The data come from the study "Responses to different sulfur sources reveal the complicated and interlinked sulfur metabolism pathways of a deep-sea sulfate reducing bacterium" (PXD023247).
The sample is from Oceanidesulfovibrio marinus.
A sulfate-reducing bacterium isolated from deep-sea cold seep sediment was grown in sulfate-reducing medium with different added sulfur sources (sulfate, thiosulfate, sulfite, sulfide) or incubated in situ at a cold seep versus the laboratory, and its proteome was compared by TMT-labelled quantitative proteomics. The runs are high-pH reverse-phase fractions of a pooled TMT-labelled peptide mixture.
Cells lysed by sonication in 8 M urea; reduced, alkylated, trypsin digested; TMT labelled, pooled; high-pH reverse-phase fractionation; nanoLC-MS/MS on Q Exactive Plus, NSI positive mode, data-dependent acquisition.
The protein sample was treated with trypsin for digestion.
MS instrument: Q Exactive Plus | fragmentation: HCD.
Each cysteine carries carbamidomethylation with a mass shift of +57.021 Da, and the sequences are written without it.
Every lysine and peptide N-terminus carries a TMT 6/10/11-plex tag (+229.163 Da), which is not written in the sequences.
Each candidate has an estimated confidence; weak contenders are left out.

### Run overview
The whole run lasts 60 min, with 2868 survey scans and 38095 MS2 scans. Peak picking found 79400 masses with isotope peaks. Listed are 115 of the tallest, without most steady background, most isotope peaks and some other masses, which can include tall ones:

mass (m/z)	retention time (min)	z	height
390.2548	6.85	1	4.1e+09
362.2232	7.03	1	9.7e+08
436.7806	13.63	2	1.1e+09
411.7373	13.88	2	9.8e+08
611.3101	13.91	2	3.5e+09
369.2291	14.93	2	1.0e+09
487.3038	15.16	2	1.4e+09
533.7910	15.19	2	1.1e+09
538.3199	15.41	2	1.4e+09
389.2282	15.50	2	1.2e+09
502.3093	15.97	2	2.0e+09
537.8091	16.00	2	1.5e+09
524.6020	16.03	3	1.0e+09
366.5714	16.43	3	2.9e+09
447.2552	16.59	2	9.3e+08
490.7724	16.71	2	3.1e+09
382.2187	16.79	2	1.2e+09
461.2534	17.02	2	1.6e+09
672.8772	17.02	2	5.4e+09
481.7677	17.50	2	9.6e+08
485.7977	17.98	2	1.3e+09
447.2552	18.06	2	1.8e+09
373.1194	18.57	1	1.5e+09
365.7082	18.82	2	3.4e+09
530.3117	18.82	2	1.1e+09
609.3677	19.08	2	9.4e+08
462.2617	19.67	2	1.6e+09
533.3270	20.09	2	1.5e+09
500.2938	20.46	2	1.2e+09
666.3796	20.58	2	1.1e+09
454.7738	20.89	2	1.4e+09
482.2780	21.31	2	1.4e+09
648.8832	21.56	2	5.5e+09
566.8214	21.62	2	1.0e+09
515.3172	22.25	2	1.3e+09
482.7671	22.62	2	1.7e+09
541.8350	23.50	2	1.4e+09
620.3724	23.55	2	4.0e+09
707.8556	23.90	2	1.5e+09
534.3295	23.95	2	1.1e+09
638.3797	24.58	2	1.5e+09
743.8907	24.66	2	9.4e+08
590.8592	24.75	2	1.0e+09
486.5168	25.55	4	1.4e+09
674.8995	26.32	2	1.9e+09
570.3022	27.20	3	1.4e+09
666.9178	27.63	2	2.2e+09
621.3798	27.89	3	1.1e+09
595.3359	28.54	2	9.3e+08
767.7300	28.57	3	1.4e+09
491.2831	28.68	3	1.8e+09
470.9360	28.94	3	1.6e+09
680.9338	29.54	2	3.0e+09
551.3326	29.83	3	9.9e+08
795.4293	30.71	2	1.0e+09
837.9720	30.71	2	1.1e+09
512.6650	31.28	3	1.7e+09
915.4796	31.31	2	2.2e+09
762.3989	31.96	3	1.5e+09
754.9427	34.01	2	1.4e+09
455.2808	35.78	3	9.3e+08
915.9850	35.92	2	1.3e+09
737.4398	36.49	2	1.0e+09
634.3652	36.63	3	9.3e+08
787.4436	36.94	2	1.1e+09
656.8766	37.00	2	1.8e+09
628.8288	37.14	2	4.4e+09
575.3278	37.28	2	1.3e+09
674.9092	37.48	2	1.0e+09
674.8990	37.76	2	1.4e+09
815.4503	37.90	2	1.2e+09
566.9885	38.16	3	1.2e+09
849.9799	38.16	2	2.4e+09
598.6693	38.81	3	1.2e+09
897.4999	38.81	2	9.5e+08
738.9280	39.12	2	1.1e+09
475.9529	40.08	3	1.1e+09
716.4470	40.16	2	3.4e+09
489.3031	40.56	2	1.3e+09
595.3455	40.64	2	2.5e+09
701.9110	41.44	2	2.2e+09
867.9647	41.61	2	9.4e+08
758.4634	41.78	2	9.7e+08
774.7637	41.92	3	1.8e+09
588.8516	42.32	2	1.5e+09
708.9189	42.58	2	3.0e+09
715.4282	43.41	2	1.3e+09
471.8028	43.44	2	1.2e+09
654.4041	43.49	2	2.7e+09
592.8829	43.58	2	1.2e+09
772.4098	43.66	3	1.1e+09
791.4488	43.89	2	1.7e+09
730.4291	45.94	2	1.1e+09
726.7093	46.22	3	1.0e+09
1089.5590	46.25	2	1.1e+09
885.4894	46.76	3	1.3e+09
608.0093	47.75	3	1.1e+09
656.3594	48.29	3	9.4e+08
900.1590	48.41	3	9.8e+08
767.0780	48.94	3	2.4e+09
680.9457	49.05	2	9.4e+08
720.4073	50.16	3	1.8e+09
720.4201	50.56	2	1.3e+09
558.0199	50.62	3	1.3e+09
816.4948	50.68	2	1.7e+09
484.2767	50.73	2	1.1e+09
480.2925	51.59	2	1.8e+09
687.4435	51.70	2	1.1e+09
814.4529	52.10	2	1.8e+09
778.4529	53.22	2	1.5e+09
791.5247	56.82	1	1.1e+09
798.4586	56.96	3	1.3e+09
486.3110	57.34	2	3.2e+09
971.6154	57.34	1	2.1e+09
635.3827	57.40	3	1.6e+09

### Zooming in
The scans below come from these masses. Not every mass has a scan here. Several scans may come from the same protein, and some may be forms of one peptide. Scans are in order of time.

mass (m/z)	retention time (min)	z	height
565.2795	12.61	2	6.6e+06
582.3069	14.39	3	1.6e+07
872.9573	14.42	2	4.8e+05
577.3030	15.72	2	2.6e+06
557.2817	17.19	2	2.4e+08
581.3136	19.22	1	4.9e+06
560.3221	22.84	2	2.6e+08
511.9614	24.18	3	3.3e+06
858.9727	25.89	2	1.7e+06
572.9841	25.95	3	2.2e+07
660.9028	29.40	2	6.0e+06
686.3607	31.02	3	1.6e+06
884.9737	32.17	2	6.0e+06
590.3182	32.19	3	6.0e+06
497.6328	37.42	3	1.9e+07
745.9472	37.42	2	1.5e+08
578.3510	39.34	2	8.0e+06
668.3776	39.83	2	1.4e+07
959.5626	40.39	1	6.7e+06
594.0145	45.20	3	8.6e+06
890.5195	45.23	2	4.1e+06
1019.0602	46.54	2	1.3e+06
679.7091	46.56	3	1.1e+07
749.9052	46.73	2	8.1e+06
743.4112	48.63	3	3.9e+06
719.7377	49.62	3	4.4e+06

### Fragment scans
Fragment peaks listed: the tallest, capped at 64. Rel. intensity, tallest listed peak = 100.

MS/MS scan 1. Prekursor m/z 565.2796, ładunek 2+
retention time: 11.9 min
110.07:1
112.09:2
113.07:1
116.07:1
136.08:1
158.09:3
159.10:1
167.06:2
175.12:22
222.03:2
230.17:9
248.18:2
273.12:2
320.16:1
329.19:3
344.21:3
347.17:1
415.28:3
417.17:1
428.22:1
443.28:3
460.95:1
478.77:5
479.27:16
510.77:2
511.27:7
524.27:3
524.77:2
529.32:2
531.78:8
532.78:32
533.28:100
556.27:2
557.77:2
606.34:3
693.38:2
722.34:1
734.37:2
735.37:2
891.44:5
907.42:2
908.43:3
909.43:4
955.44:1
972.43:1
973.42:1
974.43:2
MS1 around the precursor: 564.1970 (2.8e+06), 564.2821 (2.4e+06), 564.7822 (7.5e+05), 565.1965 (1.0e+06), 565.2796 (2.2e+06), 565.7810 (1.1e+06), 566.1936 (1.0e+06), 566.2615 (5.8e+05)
Peptide: NVYSM[Oxidation]DR (0.99)
Annotated peaks:
- imm(R-NH3), 112.09
- imm(Y), 136.08
- y1-NH3, 158.09
- y1, 175.12
- whole tag, 230.17
- y2-NH3, 273.12
- b1, 344.21
- a2, 415.28
- b2, 443.28
- precursor-CH4SO^2, 533.28
- precursor-H2O^2, 556.27
- b3, 606.34
- b4, 693.38
- y6-CH4SO, 722.34
- b6-CH4SO, 891.44
- b6, 955.44

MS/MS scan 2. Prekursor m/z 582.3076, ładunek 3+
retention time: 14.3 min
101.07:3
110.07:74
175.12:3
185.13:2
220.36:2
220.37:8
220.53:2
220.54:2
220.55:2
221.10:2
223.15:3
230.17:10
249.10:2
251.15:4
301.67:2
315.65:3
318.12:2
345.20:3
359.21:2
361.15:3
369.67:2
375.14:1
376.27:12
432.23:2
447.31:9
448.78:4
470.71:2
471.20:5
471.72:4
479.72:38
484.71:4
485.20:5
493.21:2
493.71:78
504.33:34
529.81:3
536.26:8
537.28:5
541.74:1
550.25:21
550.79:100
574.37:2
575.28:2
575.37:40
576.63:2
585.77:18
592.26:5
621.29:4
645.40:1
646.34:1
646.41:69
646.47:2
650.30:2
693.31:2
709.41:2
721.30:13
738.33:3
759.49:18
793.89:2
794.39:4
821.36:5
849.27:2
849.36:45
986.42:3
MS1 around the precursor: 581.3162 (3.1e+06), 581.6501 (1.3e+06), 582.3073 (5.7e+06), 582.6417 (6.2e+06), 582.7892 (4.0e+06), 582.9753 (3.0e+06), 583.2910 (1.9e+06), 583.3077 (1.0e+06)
Peptide: DSCEQHLAAGAK (0.99)
Annotated peaks:
- imm(Q), 101.07
- imm(H), 110.07
- LA internal, 185.13
- HL-CO internal, 223.15
- whole tag, 230.17
- HL internal, 251.15
- b1, 345.20
- y1, 376.27
- b2, 432.23
- y2, 447.31
- y7^2, 448.78
- b6-H2O^2, 484.71
- b6-NH3^2, 485.20
- b6^2, 493.71
- y3, 504.33
- b7-NH3^2, 541.74
- b7^2, 550.25
- y4, 575.37
- precursor-NH3^3, 576.63
- b8^2, 585.77
- b3, 592.26
- b9^2, 621.29
- y5, 646.41
- a4, 693.31
- b4, 721.30
- y6, 759.49
- a5, 821.36
- b5, 849.36
- b6, 986.42

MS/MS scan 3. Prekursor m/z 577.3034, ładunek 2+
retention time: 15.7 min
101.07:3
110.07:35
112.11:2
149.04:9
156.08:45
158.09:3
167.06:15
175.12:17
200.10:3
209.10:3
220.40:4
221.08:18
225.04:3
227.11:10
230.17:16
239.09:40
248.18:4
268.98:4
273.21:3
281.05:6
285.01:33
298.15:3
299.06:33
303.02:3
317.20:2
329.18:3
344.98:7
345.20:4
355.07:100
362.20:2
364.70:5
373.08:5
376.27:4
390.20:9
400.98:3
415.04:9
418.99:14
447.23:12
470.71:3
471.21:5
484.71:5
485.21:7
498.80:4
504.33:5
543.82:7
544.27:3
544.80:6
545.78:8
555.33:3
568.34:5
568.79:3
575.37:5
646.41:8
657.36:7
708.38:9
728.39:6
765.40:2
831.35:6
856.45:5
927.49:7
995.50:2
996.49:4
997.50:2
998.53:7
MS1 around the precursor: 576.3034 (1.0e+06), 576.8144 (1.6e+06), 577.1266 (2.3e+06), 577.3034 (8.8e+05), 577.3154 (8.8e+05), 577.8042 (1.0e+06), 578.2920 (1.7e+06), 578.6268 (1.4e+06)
Peptide: CPGLAQAAH (0.99)
Annotated peaks:
- imm(Q), 101.07
- imm(H), 110.07
- y1, 156.08
- y2-H2O, 209.10
- y2, 227.11
- whole tag, 230.17
- y3, 298.15
- a1, 362.20
- b1, 390.20
- b3, 544.27
- precursor-NH3^2, 568.79
- b4, 657.36
- b5, 728.39
- b6, 856.45
- b7, 927.49
- b8, 998.53

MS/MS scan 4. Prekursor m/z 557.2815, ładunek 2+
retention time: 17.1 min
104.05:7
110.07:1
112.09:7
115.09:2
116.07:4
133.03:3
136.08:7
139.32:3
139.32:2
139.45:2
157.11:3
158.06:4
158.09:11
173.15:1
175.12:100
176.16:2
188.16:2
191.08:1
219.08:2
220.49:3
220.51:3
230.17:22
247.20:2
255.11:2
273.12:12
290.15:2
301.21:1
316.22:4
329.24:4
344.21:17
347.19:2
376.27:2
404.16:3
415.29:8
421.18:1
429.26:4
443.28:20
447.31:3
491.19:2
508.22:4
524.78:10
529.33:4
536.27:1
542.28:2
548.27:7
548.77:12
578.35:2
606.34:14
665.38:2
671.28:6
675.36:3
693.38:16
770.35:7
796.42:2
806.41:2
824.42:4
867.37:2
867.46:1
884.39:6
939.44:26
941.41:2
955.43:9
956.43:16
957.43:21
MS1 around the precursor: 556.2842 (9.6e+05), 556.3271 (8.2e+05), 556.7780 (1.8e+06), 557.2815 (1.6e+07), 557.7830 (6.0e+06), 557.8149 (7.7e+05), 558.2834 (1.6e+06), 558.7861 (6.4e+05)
Compared with scan 1, the neutral mass is about 16.00 Da lighter. The peaks in common include that scan's b1, b2, b3, b4 and y1. Shifted by that mass: scan 1's b6 to 939.44.
Peptide: NVYSMDR (0.99)
Annotated peaks:
- imm(M), 104.05
- imm(R-NH3), 112.09
- imm(Y), 136.08
- y1-H2O, 157.11
- y1-NH3, 158.09
- y1, 175.12
- SM-CO internal, 191.08
- SM internal, 219.08
- whole tag, 230.17
- y2-NH3, 273.12
- y2, 290.15
- a1, 316.22
- b1, 344.21
- y3-NH3, 404.16
- a2, 415.29
- y3, 421.18
- b2, 443.28
- y4-NH3, 491.19
- y4, 508.22
- precursor-H2O^2, 548.27
- precursor-NH3^2, 548.77
- a3, 578.35
- b3, 606.34
- a4, 665.38
- y5, 671.28
- b4-H2O, 675.36
- b4, 693.38
- y6, 770.35
- a5, 796.42
- b5-H2O, 806.41
- b5, 824.42
- b6, 939.44

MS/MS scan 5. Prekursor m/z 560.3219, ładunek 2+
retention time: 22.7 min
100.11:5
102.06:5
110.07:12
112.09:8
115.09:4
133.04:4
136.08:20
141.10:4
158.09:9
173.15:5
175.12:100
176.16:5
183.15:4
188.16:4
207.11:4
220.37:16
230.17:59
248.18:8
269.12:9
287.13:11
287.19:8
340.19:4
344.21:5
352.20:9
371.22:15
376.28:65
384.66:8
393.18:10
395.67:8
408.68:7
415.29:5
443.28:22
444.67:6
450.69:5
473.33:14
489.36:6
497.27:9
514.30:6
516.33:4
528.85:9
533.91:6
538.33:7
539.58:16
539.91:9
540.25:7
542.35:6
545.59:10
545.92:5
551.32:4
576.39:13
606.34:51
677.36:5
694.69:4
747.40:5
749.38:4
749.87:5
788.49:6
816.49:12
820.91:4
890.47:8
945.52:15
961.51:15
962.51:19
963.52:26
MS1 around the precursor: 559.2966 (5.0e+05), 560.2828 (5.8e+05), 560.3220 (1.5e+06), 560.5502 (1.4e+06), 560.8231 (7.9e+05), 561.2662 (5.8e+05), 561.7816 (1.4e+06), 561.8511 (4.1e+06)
Peptide: GGVYPIER (0.99)
Annotated peaks:
- imm(E), 102.06
- imm(R-NH3), 112.09
- imm(Y), 136.08
- y1-NH3, 158.09
- y1, 175.12
- whole tag, 230.17
- y2-NH3, 287.13
- b1, 287.19
- PIE internal, 340.19
- b2, 344.21
- a3, 415.29
- b3, 443.28
- y4-NH3, 497.27
- y4, 514.30
- precursor-H2O^2, 551.32
- b4, 606.34
- y5, 677.36
- a6, 788.49
- b6, 816.49
- b7, 945.52

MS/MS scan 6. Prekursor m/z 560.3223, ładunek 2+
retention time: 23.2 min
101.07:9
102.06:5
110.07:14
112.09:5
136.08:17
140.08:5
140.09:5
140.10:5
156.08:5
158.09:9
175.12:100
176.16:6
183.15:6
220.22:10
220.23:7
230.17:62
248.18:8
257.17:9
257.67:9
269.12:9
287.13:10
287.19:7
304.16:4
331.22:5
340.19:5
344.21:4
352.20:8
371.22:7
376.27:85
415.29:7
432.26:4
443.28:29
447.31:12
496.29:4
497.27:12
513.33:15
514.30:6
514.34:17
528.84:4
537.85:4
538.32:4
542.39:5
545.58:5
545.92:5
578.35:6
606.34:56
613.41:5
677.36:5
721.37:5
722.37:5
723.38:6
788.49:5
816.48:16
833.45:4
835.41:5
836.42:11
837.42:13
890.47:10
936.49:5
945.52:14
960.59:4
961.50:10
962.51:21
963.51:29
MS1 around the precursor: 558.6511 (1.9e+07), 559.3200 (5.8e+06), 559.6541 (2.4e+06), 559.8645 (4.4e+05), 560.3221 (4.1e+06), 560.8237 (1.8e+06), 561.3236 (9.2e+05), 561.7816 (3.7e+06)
Same precursor as scan 5. The peaks in common include that scan's b2, b3, b4, b6, b7, y1, y4 and y5.
Peptide: GGVYPIER (0.99)
Annotated peaks:
- imm(E), 102.06
- imm(R-NH3), 112.09
- imm(Y), 136.08
- y1-NH3, 158.09
- y1, 175.12
- whole tag, 230.17
- y2-NH3, 287.13
- b1, 287.19
- y2, 304.16
- PIE internal, 340.19
- b2, 344.21
- a3, 415.29
- b3, 443.28
- y4-H2O, 496.29
- y4-NH3, 497.27
- y4, 514.30
- a4, 578.35
- b4, 606.34
- y5, 677.36
- b6, 816.48
- y7, 833.45
- b7, 945.52

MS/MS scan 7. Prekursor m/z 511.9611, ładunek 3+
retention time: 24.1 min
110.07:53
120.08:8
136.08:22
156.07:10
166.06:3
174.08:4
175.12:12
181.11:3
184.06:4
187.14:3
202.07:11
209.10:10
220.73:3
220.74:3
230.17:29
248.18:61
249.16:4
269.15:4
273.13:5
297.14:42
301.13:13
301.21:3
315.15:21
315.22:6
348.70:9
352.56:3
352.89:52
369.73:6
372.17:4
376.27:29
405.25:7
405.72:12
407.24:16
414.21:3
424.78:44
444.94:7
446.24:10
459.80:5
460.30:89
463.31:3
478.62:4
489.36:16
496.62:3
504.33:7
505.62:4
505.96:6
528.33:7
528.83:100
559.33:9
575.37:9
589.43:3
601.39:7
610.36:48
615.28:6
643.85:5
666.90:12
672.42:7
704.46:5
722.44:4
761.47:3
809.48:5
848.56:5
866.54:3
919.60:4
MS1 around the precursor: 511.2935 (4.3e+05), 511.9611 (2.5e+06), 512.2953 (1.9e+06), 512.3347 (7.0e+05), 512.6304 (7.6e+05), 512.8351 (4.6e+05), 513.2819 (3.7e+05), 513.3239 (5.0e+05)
Peptide: TDLHNFAQK via the M+2 peak (0.85)
Annotated peaks:
- imm(H), 110.07
- imm(F), 120.08
- whole tag, 230.17
- b4^2, 348.70
- y1, 376.27
- b5^2, 405.72
- b2, 446.24
- y2, 504.33
- precursor-NH3^3, 505.62
- precursor-NH3^3 iso1, 505.96
- b3, 559.33
- y3, 575.37
- y4, 722.44

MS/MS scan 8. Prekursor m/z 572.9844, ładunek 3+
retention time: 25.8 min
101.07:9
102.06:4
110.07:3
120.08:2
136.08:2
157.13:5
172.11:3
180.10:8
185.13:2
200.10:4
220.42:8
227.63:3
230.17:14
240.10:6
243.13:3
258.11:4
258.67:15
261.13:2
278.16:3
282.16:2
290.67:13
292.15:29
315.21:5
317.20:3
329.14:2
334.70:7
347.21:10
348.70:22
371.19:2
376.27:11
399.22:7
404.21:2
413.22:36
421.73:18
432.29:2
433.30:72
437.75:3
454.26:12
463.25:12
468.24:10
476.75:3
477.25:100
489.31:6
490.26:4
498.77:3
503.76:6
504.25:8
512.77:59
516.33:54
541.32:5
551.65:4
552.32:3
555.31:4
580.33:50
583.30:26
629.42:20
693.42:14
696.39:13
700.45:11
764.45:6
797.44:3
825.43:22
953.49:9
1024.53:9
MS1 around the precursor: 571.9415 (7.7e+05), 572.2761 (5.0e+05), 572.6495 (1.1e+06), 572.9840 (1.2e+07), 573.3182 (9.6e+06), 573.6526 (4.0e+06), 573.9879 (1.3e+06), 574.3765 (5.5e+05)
Peptide: SHELEQAIM[Oxidation]GK (0.99)
Annotated peaks:
- imm(Q), 101.07
- imm(E), 102.06
- imm(H), 110.07
- AI-CO internal, 157.13
- QA-CO internal, 172.11
- AI internal, 185.13
- QA internal, 200.10
- b2^2, 227.63
- whole tag, 230.17
- EQ-H2O internal, 240.10
- EL internal, 243.13
- EQ internal, 258.11
- y3-CH4SO^2, 258.67
- IM[Oxidation] internal, 261.13
- y3-NH3^2, 282.16
- y3^2, 290.67
- b3^2, 292.15
- y4-CH4SO^2, 315.21
- b1, 317.20
- EQA internal, 329.14
- y4^2, 347.21
- b4^2, 348.70
- LEQ internal, 371.19
- y1, 376.27
- b5-H2O^2, 404.21
- b5^2, 413.22
- y2, 433.30
- b2, 454.26
- b6-H2O^2, 468.24
- b6^2, 477.25
- b7-H2O^2, 503.76
- b7-NH3^2, 504.25
- b7^2, 512.77
- y3-CH4SO, 516.33
- precursor-CH4SO^3, 551.65
- a3, 555.31
- y3, 580.33
- b3, 583.30
- y4-CH4SO, 629.42
- y4, 693.42
- b4, 696.39
- y5-CH4SO, 700.45
- y5, 764.45
- a5, 797.44
- b5, 825.43
- b6, 953.49
- b7, 1024.53

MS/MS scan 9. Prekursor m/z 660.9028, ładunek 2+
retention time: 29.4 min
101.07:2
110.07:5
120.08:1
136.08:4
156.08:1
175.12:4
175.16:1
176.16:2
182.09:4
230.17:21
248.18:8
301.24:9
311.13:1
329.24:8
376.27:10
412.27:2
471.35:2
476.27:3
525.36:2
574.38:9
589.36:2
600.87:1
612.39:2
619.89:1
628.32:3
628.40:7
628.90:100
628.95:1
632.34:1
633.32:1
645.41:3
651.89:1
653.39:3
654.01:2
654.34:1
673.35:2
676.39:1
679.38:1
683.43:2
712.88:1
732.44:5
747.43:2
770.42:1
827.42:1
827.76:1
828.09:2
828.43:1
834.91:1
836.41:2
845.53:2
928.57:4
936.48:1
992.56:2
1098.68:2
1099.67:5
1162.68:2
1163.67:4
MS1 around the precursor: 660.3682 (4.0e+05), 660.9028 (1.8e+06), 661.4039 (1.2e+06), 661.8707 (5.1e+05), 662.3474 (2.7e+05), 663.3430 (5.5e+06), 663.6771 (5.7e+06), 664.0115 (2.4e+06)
Peptide: VM[Oxidation]ISAPTK (0.99)
Annotated peaks:
- whole tag, 230.17
- a1, 301.24
- b1, 329.24
- y1, 376.27
- b2-CH4SO, 412.27
- b2, 476.27
- b3-CH4SO, 525.36
- y3, 574.38
- b3, 589.36
- b4-CH4SO, 612.39
- precursor-CH4SO^2, 628.90
- y4, 645.41
- precursor-H2O^2, 651.89
- b4, 676.39
- b5-CH4SO, 683.43
- y5, 732.44
- b5, 747.43
- y6, 845.53
- y7-CH4SO, 928.57
- y7, 992.56

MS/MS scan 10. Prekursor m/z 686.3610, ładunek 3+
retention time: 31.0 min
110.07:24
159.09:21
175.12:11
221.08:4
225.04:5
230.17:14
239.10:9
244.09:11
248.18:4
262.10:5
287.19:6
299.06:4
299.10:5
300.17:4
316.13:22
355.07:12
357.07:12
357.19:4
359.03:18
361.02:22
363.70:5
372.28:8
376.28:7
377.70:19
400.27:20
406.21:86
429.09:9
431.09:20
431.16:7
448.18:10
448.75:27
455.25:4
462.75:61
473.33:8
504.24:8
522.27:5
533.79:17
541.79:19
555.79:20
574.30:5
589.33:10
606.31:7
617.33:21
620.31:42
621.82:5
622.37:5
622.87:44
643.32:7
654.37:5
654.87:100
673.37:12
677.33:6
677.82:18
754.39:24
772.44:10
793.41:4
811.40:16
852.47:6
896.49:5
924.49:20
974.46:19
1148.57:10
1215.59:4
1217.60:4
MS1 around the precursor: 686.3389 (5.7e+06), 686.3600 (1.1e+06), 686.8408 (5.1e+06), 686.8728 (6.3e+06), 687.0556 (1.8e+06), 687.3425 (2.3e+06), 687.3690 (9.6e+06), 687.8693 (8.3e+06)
Peptide: SEGAVVHGGGSDLITCLR (0.90)
Annotated peaks:
- imm(H), 110.07
- y1, 175.12
- whole tag, 230.17
- b7^2, 455.25
- b4, 574.30
- y12^2, 643.32
- b5, 673.37
- b6, 772.44
- y11, 1148.57

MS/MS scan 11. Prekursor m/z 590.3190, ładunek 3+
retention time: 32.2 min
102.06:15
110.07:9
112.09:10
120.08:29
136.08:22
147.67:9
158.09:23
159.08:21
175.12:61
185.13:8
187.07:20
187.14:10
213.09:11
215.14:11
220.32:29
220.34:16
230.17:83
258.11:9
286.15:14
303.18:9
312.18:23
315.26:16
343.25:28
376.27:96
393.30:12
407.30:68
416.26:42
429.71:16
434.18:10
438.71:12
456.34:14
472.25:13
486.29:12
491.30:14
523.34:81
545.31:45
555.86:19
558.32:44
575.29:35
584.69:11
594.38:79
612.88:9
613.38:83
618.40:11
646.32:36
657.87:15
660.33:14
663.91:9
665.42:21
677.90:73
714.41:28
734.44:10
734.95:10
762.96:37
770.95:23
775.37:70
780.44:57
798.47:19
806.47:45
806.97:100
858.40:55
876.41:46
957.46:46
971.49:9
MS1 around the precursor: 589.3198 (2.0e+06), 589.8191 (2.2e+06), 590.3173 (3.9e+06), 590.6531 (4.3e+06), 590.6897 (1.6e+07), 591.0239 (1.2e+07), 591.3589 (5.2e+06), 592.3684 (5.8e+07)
Peptide: ETDAETLN[Deamidated]AAFK (0.90)
Annotated peaks:
- imm(E), 102.06
- imm(F), 120.08
- whole tag, 230.17
- N[Deamidated]AA internal, 258.11
- y1, 376.27
- y2, 523.34
- b3, 575.29
- y3, 594.38
- b4, 646.32
- y4, 665.42
- b5, 775.37
- y5, 780.44
- b6-H2O, 858.40
- b6, 876.41
- b7-H2O, 971.49

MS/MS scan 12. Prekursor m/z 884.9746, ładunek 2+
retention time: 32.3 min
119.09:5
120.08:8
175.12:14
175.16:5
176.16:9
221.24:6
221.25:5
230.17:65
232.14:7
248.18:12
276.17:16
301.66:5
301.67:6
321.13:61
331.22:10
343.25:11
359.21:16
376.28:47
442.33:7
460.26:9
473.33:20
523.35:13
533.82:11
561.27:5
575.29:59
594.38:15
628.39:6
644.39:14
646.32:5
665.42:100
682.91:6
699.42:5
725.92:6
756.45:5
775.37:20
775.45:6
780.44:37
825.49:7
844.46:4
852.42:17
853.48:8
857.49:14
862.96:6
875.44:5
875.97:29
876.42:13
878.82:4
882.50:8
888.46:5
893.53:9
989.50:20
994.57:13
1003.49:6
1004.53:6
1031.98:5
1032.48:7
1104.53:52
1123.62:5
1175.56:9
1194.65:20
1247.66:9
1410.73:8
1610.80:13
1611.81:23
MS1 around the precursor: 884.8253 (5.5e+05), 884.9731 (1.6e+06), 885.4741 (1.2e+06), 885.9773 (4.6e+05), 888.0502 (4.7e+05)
The same neutral mass as scan 11, in a different charge state and at about the same time. The peaks in common include scan 11's b4, b5, b6, y1, y2, y3, y4 and y5.
Peptide: ETDAETLN[Deamidated]AAFK (0.99)
Annotated peaks:
- imm(F), 120.08
- whole tag, 230.17
- a1, 331.22
- b1, 359.21
- y1, 376.28
- b2, 460.26
- y2, 523.35
- b3, 575.29
- y3, 594.38
- b4, 646.32
- y4, 665.42
- b5, 775.37
- y5, 780.44
- precursor-H2O^2, 875.97
- b6, 876.42
- y6, 893.53
- b7, 989.50
- y7, 994.57
- b8, 1104.53
- y8, 1123.62
- b9, 1175.56
- y9, 1194.65
- y11, 1410.73

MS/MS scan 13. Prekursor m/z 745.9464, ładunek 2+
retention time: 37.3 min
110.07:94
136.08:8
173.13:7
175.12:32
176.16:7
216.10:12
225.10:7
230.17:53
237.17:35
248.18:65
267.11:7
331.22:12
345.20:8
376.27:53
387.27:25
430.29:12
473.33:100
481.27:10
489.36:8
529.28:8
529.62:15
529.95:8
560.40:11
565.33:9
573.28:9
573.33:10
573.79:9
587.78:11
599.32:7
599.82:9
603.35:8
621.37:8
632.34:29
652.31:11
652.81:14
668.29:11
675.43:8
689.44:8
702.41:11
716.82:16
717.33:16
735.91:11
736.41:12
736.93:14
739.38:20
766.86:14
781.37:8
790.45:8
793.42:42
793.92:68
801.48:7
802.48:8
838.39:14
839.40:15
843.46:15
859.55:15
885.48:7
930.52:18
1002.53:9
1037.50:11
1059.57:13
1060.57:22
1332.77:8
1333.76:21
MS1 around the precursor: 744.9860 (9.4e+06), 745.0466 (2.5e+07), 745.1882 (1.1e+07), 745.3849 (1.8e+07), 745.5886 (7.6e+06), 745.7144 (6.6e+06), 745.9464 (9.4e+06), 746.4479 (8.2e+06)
Peptide: TVSDAVEALK (0.90)
Annotated peaks:
- whole tag, 230.17
- b1, 331.22
- y1, 376.27
- b2, 430.29
- y2, 489.36
- y3, 560.40
- b4, 632.34
- y4, 689.44
- y6, 859.55
- b8, 1002.53
Looks chimeric with: DYCLGPTHEEVVTDLVR, 3+, precursor 744.71. Ions: y1 175.12, y3 387.27, y5 603.35, b3 668.29, y6 702.41, b4 781.37, y7 801.48, b5 838.39, y8 930.52, y9 1059.57

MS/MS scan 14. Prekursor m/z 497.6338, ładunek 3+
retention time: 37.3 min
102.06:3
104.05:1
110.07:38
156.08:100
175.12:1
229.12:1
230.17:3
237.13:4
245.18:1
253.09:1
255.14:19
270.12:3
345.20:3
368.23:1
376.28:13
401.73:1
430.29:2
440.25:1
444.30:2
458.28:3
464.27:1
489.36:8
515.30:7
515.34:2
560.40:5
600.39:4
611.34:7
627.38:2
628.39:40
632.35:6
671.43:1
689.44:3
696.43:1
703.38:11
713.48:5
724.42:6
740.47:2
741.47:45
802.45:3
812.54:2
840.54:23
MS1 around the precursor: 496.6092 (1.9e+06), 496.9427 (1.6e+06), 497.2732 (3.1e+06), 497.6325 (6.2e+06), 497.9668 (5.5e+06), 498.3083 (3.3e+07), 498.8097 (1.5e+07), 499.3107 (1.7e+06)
The same neutral mass as scan 13, in a different charge state and at about the same time. Recurring here: that scan's b2, b4, y1, y2, y3 and y4.
Peptide: TVSDAVEALK (0.90)
Annotated peaks:
- imm(E), 102.06
- whole tag, 230.17
- y2^2, 245.18
- y1, 376.28
- b2, 430.29
- y2, 489.36
- y3, 560.40
- b4, 632.35
- y4-H2O, 671.43
- y4, 689.44
- b5, 703.38
- b6, 802.45

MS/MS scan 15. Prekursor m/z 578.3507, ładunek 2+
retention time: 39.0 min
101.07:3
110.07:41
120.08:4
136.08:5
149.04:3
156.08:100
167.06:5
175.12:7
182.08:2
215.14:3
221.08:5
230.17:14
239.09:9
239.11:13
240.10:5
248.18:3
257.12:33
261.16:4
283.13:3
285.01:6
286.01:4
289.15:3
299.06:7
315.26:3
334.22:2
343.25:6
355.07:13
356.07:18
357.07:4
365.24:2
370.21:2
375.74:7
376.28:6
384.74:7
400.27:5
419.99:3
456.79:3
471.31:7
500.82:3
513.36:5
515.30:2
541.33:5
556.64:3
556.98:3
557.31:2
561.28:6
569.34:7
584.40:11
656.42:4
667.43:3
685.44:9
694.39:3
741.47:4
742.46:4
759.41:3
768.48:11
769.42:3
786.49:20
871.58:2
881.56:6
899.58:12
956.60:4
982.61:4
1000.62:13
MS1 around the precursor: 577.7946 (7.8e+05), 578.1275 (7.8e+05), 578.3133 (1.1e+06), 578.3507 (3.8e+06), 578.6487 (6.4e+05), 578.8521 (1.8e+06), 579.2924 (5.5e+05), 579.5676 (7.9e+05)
Peptide: IGALTTLTH (0.99)
Annotated peaks:
- imm(H), 110.07
- y1, 156.08
- LT internal, 215.14
- whole tag, 230.17
- y2-H2O, 239.11
- y2, 257.12
- a1, 315.26
- b1, 343.25
- y3, 370.21
- b2, 400.27
- b3, 471.31
- precursor-H2O^2, 569.34
- b4, 584.40
- b5-H2O, 667.43
- b5, 685.44
- b6-H2O, 768.48
- b6, 786.49
- a7, 871.58
- b7-H2O, 881.56
- b7, 899.58
- b8-H2O, 982.61
- b8, 1000.62

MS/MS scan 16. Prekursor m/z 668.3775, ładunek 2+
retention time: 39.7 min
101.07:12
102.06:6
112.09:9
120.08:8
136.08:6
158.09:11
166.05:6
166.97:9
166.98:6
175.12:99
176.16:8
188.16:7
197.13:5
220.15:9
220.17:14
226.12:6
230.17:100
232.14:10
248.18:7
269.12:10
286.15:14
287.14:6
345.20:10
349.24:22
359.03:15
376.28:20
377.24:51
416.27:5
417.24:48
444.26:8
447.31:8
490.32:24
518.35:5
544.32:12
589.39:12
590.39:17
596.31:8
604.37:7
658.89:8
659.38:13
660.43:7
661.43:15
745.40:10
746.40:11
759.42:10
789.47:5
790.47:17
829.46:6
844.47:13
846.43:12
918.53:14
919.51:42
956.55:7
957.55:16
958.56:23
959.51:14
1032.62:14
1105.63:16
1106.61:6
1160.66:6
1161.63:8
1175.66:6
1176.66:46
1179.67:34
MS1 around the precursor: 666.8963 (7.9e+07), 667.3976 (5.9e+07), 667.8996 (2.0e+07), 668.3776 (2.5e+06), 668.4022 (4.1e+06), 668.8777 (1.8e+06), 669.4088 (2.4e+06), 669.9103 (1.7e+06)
Peptide: FLGGVTDIER (0.99)
Annotated peaks:
- imm(E), 102.06
- imm(R-NH3), 112.09
- imm(F), 120.08
- y1-NH3, 158.09
- y1, 175.12
- whole tag, 230.17
- y2-H2O, 286.15
- y2-NH3, 287.14
- a1, 349.24
- b1, 377.24
- y3, 417.24
- b2, 490.32
- b4, 604.37
- y8, 846.43
- b7, 919.51
- y9, 959.51
- b9, 1161.63

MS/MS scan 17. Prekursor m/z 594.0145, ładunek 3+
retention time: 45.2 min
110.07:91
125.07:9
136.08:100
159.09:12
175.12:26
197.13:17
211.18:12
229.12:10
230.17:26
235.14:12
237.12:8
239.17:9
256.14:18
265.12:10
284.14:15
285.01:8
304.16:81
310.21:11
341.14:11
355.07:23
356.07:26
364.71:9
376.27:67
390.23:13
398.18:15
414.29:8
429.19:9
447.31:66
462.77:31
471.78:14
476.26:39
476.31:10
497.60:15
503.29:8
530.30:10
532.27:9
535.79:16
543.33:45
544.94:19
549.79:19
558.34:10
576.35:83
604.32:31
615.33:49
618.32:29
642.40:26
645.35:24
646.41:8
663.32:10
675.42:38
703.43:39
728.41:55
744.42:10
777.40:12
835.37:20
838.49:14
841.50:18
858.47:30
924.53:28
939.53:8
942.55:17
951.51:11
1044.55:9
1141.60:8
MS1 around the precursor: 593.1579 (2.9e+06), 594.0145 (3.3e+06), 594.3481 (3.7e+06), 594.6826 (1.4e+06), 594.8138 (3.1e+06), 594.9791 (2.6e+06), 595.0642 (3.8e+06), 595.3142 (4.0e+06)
Peptide: QAGEILTYVEAK (0.99)
Annotated peaks:
- imm(Y), 136.08
- whole tag, 230.17
- y1, 376.27
- y2, 447.31
- y3-H2O, 558.34
- y3, 576.35
- b4, 615.33
- y4, 675.42
- b5, 728.41
- y5, 838.49
- b6, 841.50
- b7-H2O, 924.53
- y6, 939.53
- b7, 942.55
Looks chimeric with: LAEVHGDFHPWNVLIDER, 4+, precursor 594.81. Ions: y1 175.12, y2 304.16, b2 414.29, y4 532.27, b3 543.33, b4 642.40, y5 645.35, y6 744.42, y7 858.47, b7 951.51, y8 1044.55, y9 1141.60

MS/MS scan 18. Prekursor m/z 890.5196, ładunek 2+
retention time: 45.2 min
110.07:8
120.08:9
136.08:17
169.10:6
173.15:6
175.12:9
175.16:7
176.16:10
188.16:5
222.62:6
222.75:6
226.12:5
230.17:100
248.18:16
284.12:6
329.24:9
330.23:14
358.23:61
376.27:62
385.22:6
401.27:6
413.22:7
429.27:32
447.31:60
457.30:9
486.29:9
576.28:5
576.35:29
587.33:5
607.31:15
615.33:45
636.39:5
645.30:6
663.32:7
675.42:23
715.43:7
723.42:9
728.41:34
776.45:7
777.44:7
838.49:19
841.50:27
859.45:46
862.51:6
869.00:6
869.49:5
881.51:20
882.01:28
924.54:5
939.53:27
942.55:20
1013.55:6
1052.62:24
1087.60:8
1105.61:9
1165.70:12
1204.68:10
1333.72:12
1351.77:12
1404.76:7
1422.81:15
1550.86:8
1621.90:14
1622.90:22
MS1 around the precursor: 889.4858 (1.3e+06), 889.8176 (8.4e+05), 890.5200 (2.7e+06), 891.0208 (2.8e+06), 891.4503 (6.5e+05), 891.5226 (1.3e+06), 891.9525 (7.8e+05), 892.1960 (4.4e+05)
The same neutral mass as scan 17, in a different charge state and at about the same time. The peaks in common include scan 17's b6, b7, y1, y2, y3, y4, y5 and y6.
Peptide: QAGEILTYVEAK (0.99)
Annotated peaks:
- imm(Y), 136.08
- whole tag, 230.17
- a1, 330.23
- b1, 358.23
- y1, 376.27
- a2, 401.27
- b2, 429.27
- y2, 447.31
- b3, 486.29
- y3, 576.35
- a4, 587.33
- b4, 615.33
- y4, 675.42
- b5, 728.41
- y5, 838.49
- b6, 841.50
- precursor-H2O^2, 881.51
- precursor-NH3^2, 882.01
- b7-H2O, 924.54
- y6, 939.53
- b7, 942.55
- y7, 1052.62
- b8-H2O, 1087.60
- b8, 1105.61
- y8, 1165.70
- b9, 1204.68
- b10, 1333.72
- y10, 1351.77
- b11, 1404.76
- y11, 1422.81

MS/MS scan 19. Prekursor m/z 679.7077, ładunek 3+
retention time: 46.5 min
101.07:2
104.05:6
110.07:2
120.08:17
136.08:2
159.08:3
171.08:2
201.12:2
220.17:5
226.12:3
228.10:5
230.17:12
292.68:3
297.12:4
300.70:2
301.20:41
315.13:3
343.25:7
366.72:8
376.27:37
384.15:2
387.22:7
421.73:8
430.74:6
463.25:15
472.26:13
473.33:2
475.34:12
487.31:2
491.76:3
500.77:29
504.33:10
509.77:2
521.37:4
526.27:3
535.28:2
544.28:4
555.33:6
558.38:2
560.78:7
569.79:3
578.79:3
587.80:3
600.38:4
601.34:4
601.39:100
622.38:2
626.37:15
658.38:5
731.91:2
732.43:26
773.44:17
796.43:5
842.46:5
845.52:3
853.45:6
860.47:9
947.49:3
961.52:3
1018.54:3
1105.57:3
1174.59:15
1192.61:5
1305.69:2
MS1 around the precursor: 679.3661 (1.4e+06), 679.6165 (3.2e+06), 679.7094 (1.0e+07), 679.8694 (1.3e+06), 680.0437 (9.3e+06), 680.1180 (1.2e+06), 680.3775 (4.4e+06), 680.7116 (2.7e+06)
Peptide: LPDAFSTGSSIMPQK (0.99)
Annotated peaks:
- imm(Q), 101.07
- imm(M), 104.05
- imm(F), 120.08
- TG internal, 159.08
- SI internal, 201.12
- PQ internal, 226.12
- whole tag, 230.17
- y3-NH3^2, 292.68
- y3^2, 301.20
- b1, 343.25
- y4^2, 366.72
- y1, 376.27
- y2-NH3, 487.31
- y2, 504.33
- b3, 555.33
- y3, 601.39
- b4, 626.37
- y4, 732.43
- b5, 773.44
- b6-H2O, 842.46
- y5, 845.52
- b6, 860.47
- b7, 961.52
- b8, 1018.54
- b9, 1105.57
- b10-H2O, 1174.59
- b10, 1192.61
- b11, 1305.69

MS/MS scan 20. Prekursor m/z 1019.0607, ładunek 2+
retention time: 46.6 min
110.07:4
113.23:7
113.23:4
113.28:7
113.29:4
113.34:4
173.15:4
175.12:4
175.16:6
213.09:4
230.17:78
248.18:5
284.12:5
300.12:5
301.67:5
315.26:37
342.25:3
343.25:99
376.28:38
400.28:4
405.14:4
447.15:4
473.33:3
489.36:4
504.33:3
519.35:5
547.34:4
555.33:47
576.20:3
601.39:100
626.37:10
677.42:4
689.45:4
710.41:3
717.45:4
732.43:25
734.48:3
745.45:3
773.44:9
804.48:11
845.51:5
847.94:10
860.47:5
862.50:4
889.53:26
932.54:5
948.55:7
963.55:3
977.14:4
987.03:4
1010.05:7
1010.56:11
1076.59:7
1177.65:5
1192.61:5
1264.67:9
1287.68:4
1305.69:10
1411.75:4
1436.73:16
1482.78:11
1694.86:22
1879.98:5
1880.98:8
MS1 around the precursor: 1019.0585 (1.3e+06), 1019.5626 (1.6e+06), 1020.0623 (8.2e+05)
Same neutral mass as scan 19, in a different charge state and at about the same time. Shared peaks include that scan's b6, b10, b11, y1, y2, y3, y4 and y5.
Peptide: LPDAFSTGSSIMPQK (0.99)
Annotated peaks:
- PD internal, 213.09
- whole tag, 230.17
- PDA internal, 284.12
- a1, 315.26
- b1, 343.25
- y1, 376.28
- y2, 504.33
- b3, 555.33
- y3, 601.39
- b4, 626.37
- y4, 732.43
- a5, 745.45
- b5, 773.44
- y5, 845.51
- y14^2, 847.94
- b6, 860.47
- y6, 932.54
- precursor-H2O^2, 1010.05
- precursor-H2O^2 iso1, 1010.56
- y8, 1076.59
- y9, 1177.65
- b10, 1192.61
- y10, 1264.67
- b11-H2O, 1287.68
- b11, 1305.69
- y11, 1411.75
- b12, 1436.73
- y12, 1482.78
- y14, 1694.86

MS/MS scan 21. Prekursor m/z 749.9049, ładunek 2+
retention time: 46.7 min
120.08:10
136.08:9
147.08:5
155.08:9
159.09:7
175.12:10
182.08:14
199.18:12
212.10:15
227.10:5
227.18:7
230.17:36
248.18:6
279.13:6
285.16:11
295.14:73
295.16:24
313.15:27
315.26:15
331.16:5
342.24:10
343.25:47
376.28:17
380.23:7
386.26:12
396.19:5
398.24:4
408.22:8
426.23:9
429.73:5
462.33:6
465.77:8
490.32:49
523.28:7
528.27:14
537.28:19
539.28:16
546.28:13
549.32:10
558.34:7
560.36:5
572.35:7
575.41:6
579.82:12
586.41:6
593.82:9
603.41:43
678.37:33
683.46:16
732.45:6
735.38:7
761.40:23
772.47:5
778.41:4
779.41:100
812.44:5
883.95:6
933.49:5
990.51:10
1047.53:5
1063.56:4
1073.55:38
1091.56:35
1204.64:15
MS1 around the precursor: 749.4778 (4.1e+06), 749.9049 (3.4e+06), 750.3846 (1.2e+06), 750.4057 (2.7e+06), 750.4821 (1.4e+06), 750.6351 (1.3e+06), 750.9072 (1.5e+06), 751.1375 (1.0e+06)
Peptide: GVYETPGGTLLY (0.99)
Annotated peaks:
- imm(Y), 136.08
- y1, 182.08
- PGG internal, 212.10
- whole tag, 230.17
- y2, 295.16
- TPGG internal, 313.15
- b2, 386.26
- PGGTL internal, 426.23
- b3, 549.32
- b4, 678.37
- b5-H2O, 761.40
- b5, 779.41
- b7, 933.49
- b8, 990.51
- a9, 1063.56
- b9-H2O, 1073.55
- b9, 1091.56
- b10, 1204.64

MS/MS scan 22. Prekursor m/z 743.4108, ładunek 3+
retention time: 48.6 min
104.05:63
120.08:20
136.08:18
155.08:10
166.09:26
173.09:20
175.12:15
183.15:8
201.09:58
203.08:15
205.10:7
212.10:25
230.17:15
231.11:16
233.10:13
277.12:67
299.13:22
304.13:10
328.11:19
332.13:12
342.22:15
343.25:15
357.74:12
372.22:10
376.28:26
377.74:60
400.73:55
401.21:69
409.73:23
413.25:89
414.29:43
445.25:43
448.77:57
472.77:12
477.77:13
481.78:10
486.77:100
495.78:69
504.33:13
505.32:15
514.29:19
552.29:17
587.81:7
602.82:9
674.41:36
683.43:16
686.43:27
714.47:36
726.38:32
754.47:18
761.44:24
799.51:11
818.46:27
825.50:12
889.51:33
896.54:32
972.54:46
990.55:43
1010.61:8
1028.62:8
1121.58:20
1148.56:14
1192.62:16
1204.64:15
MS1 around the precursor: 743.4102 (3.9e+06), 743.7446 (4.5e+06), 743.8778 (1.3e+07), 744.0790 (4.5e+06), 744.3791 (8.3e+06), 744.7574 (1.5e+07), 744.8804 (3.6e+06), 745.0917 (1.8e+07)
Peptide: VSPLGAAALAGTTYPIDPER (0.90)
Annotated peaks:
- imm(Y), 136.08
- y1, 175.12
- whole tag, 230.17
- y3, 401.21
- b5, 683.43
- y6, 726.38
- b6, 754.47
- b7, 825.50
- b8, 896.54
- y10, 1148.56

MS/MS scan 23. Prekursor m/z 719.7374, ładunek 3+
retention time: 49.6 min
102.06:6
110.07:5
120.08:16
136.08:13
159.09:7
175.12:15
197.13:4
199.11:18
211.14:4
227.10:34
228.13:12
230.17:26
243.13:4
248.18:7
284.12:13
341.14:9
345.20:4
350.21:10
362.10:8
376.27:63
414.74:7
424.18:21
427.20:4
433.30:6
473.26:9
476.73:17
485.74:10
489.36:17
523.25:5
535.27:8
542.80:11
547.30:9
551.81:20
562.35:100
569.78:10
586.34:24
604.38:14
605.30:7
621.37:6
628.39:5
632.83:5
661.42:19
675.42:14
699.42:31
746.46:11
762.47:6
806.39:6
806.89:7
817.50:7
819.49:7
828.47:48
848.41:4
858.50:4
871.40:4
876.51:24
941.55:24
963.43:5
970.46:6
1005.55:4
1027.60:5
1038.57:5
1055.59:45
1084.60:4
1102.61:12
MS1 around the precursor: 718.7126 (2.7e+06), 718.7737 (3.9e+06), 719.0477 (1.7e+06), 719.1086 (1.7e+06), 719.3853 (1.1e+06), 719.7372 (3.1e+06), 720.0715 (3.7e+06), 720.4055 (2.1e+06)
Peptide: DQLLELNPEGGTVWK (0.99)
Annotated peaks:
- imm(E), 102.06
- imm(W), 159.09
- PE-CO internal, 199.11
- PE internal, 227.10
- LN internal, 228.13
- whole tag, 230.17
- LE internal, 243.13
- PEG internal, 284.12
- NPE internal, 341.14
- b1, 345.20
- y1, 376.27
- b2, 473.26
- y8-H2O^2, 542.80
- y8^2, 551.81
- y2, 562.35
- b3, 586.34
- y3, 661.42
- b4, 699.42
- y4, 762.47
- y5, 819.49
- b5, 828.47
- y6-H2O, 858.50
- y6, 876.51
- b6, 941.55
- y7, 1005.55
- a7, 1027.60
- b7-NH3, 1038.57
- b7, 1055.59
- y8-H2O, 1084.60
- y8, 1102.61
Looks chimeric with: NPDTDTVVSALAAADLK, 3+, precursor 720.40. Ions: y2 489.36, y3 604.38, y4 675.42, y5 746.46, y6 817.50

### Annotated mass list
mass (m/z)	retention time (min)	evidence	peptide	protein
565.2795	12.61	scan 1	NVYSM[Oxidation]DR	argG
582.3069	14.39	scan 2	DSCEQHLAAGAK	gap
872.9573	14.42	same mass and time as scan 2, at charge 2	DSCEQHLAAGAK	gap
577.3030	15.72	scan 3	CPGLAQAAH	Xanthine dehydrogenase family protein subunit M (A0A6P1ZIL5)
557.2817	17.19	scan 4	NVYSMDR	argG
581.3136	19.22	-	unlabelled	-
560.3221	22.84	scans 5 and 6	GGVYPIER	argG
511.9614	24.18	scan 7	TDLHNFAQK via the M+2 peak	argG
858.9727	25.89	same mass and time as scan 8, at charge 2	SHELEQAIM[Oxidation]GK	Xanthine dehydrogenase family protein subunit M (A0A6P1ZIL5)
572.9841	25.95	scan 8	SHELEQAIM[Oxidation]GK	Xanthine dehydrogenase family protein subunit M (A0A6P1ZIL5)
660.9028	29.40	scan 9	VM[Oxidation]ISAPTK	gap
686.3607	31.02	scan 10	SEGAVVHGGGSDLITCLR	Xanthine dehydrogenase family protein subunit M (A0A6P1ZIL5)
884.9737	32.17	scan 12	ETDAETLN[Deamidated]AAFK	gap
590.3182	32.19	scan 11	ETDAETLN[Deamidated]AAFK	gap
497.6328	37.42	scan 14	TVSDAVEALK	Xanthine dehydrogenase family protein subunit M (A0A6P1ZIL5)
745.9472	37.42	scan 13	TVSDAVEALK	Xanthine dehydrogenase family protein subunit M (A0A6P1ZIL5)
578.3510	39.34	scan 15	IGALTTLTH	Xanthine dehydrogenase family protein subunit M (A0A6P1ZIL5)
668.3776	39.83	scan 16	FLGGVTDIER	Phosphoenolpyruvate synthase (A0ABX6NI22)
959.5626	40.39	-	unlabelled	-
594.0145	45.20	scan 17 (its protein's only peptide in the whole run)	QAGEILTYVEAK	Flagellar motility protein MotE, a chaperone for MotC folding (A0ABX6NIM1) (rests on one peptide)
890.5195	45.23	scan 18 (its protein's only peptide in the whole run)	QAGEILTYVEAK	Flagellar motility protein MotE, a chaperone for MotC folding (A0ABX6NIM1) (rests on one peptide)
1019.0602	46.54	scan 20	LPDAFSTGSSIMPQK	argH
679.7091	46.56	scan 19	LPDAFSTGSSIMPQK	argH
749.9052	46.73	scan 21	GVYETPGGTLLY	argG
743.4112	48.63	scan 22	VSPLGAAALAGTTYPIDPER	argH
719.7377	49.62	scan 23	DQLLELNPEGGTVWK	Phosphoenolpyruvate synthase (A0ABX6NI22)

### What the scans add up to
- Scans 1, 4, 5, 6, 7 and 21: 4 peptides of Argininosuccinate synthase (argG, A0A6P1ZFM9). These scans cover residues 155-163, 174-180, 272-283 and 348-355 of its 400 residues.
- Scans 2, 9, 11 and 12: 3 peptides of Glyceraldehyde-3-phosphate dehydrogenase (gap, A0A6P1ZG86). These scans cover residues 104-115, 117-124 and 252-263 of its 331 residues.
- Scans 3, 8, 10, 13, 14 and 15: 5 peptides of Xanthine dehydrogenase family protein subunit M (DQK91_14280, A0A6P1ZIL5). These scans cover residues 12-39, 70-78, 89-97 and 272-282 of its 326 residues.
- Scans 16 and 23: 2 peptides of Phosphoenolpyruvate synthase (E8L03_12545, A0ABX6NI22). These scans cover residues 365-379 and 762-771 of its 868 residues.
- Scans 19, 20 and 22: 2 peptides of Argininosuccinate lyase (argH, A0ABX6NEH3). These scans cover residues 196-215 and 273-287 of its 464 residues.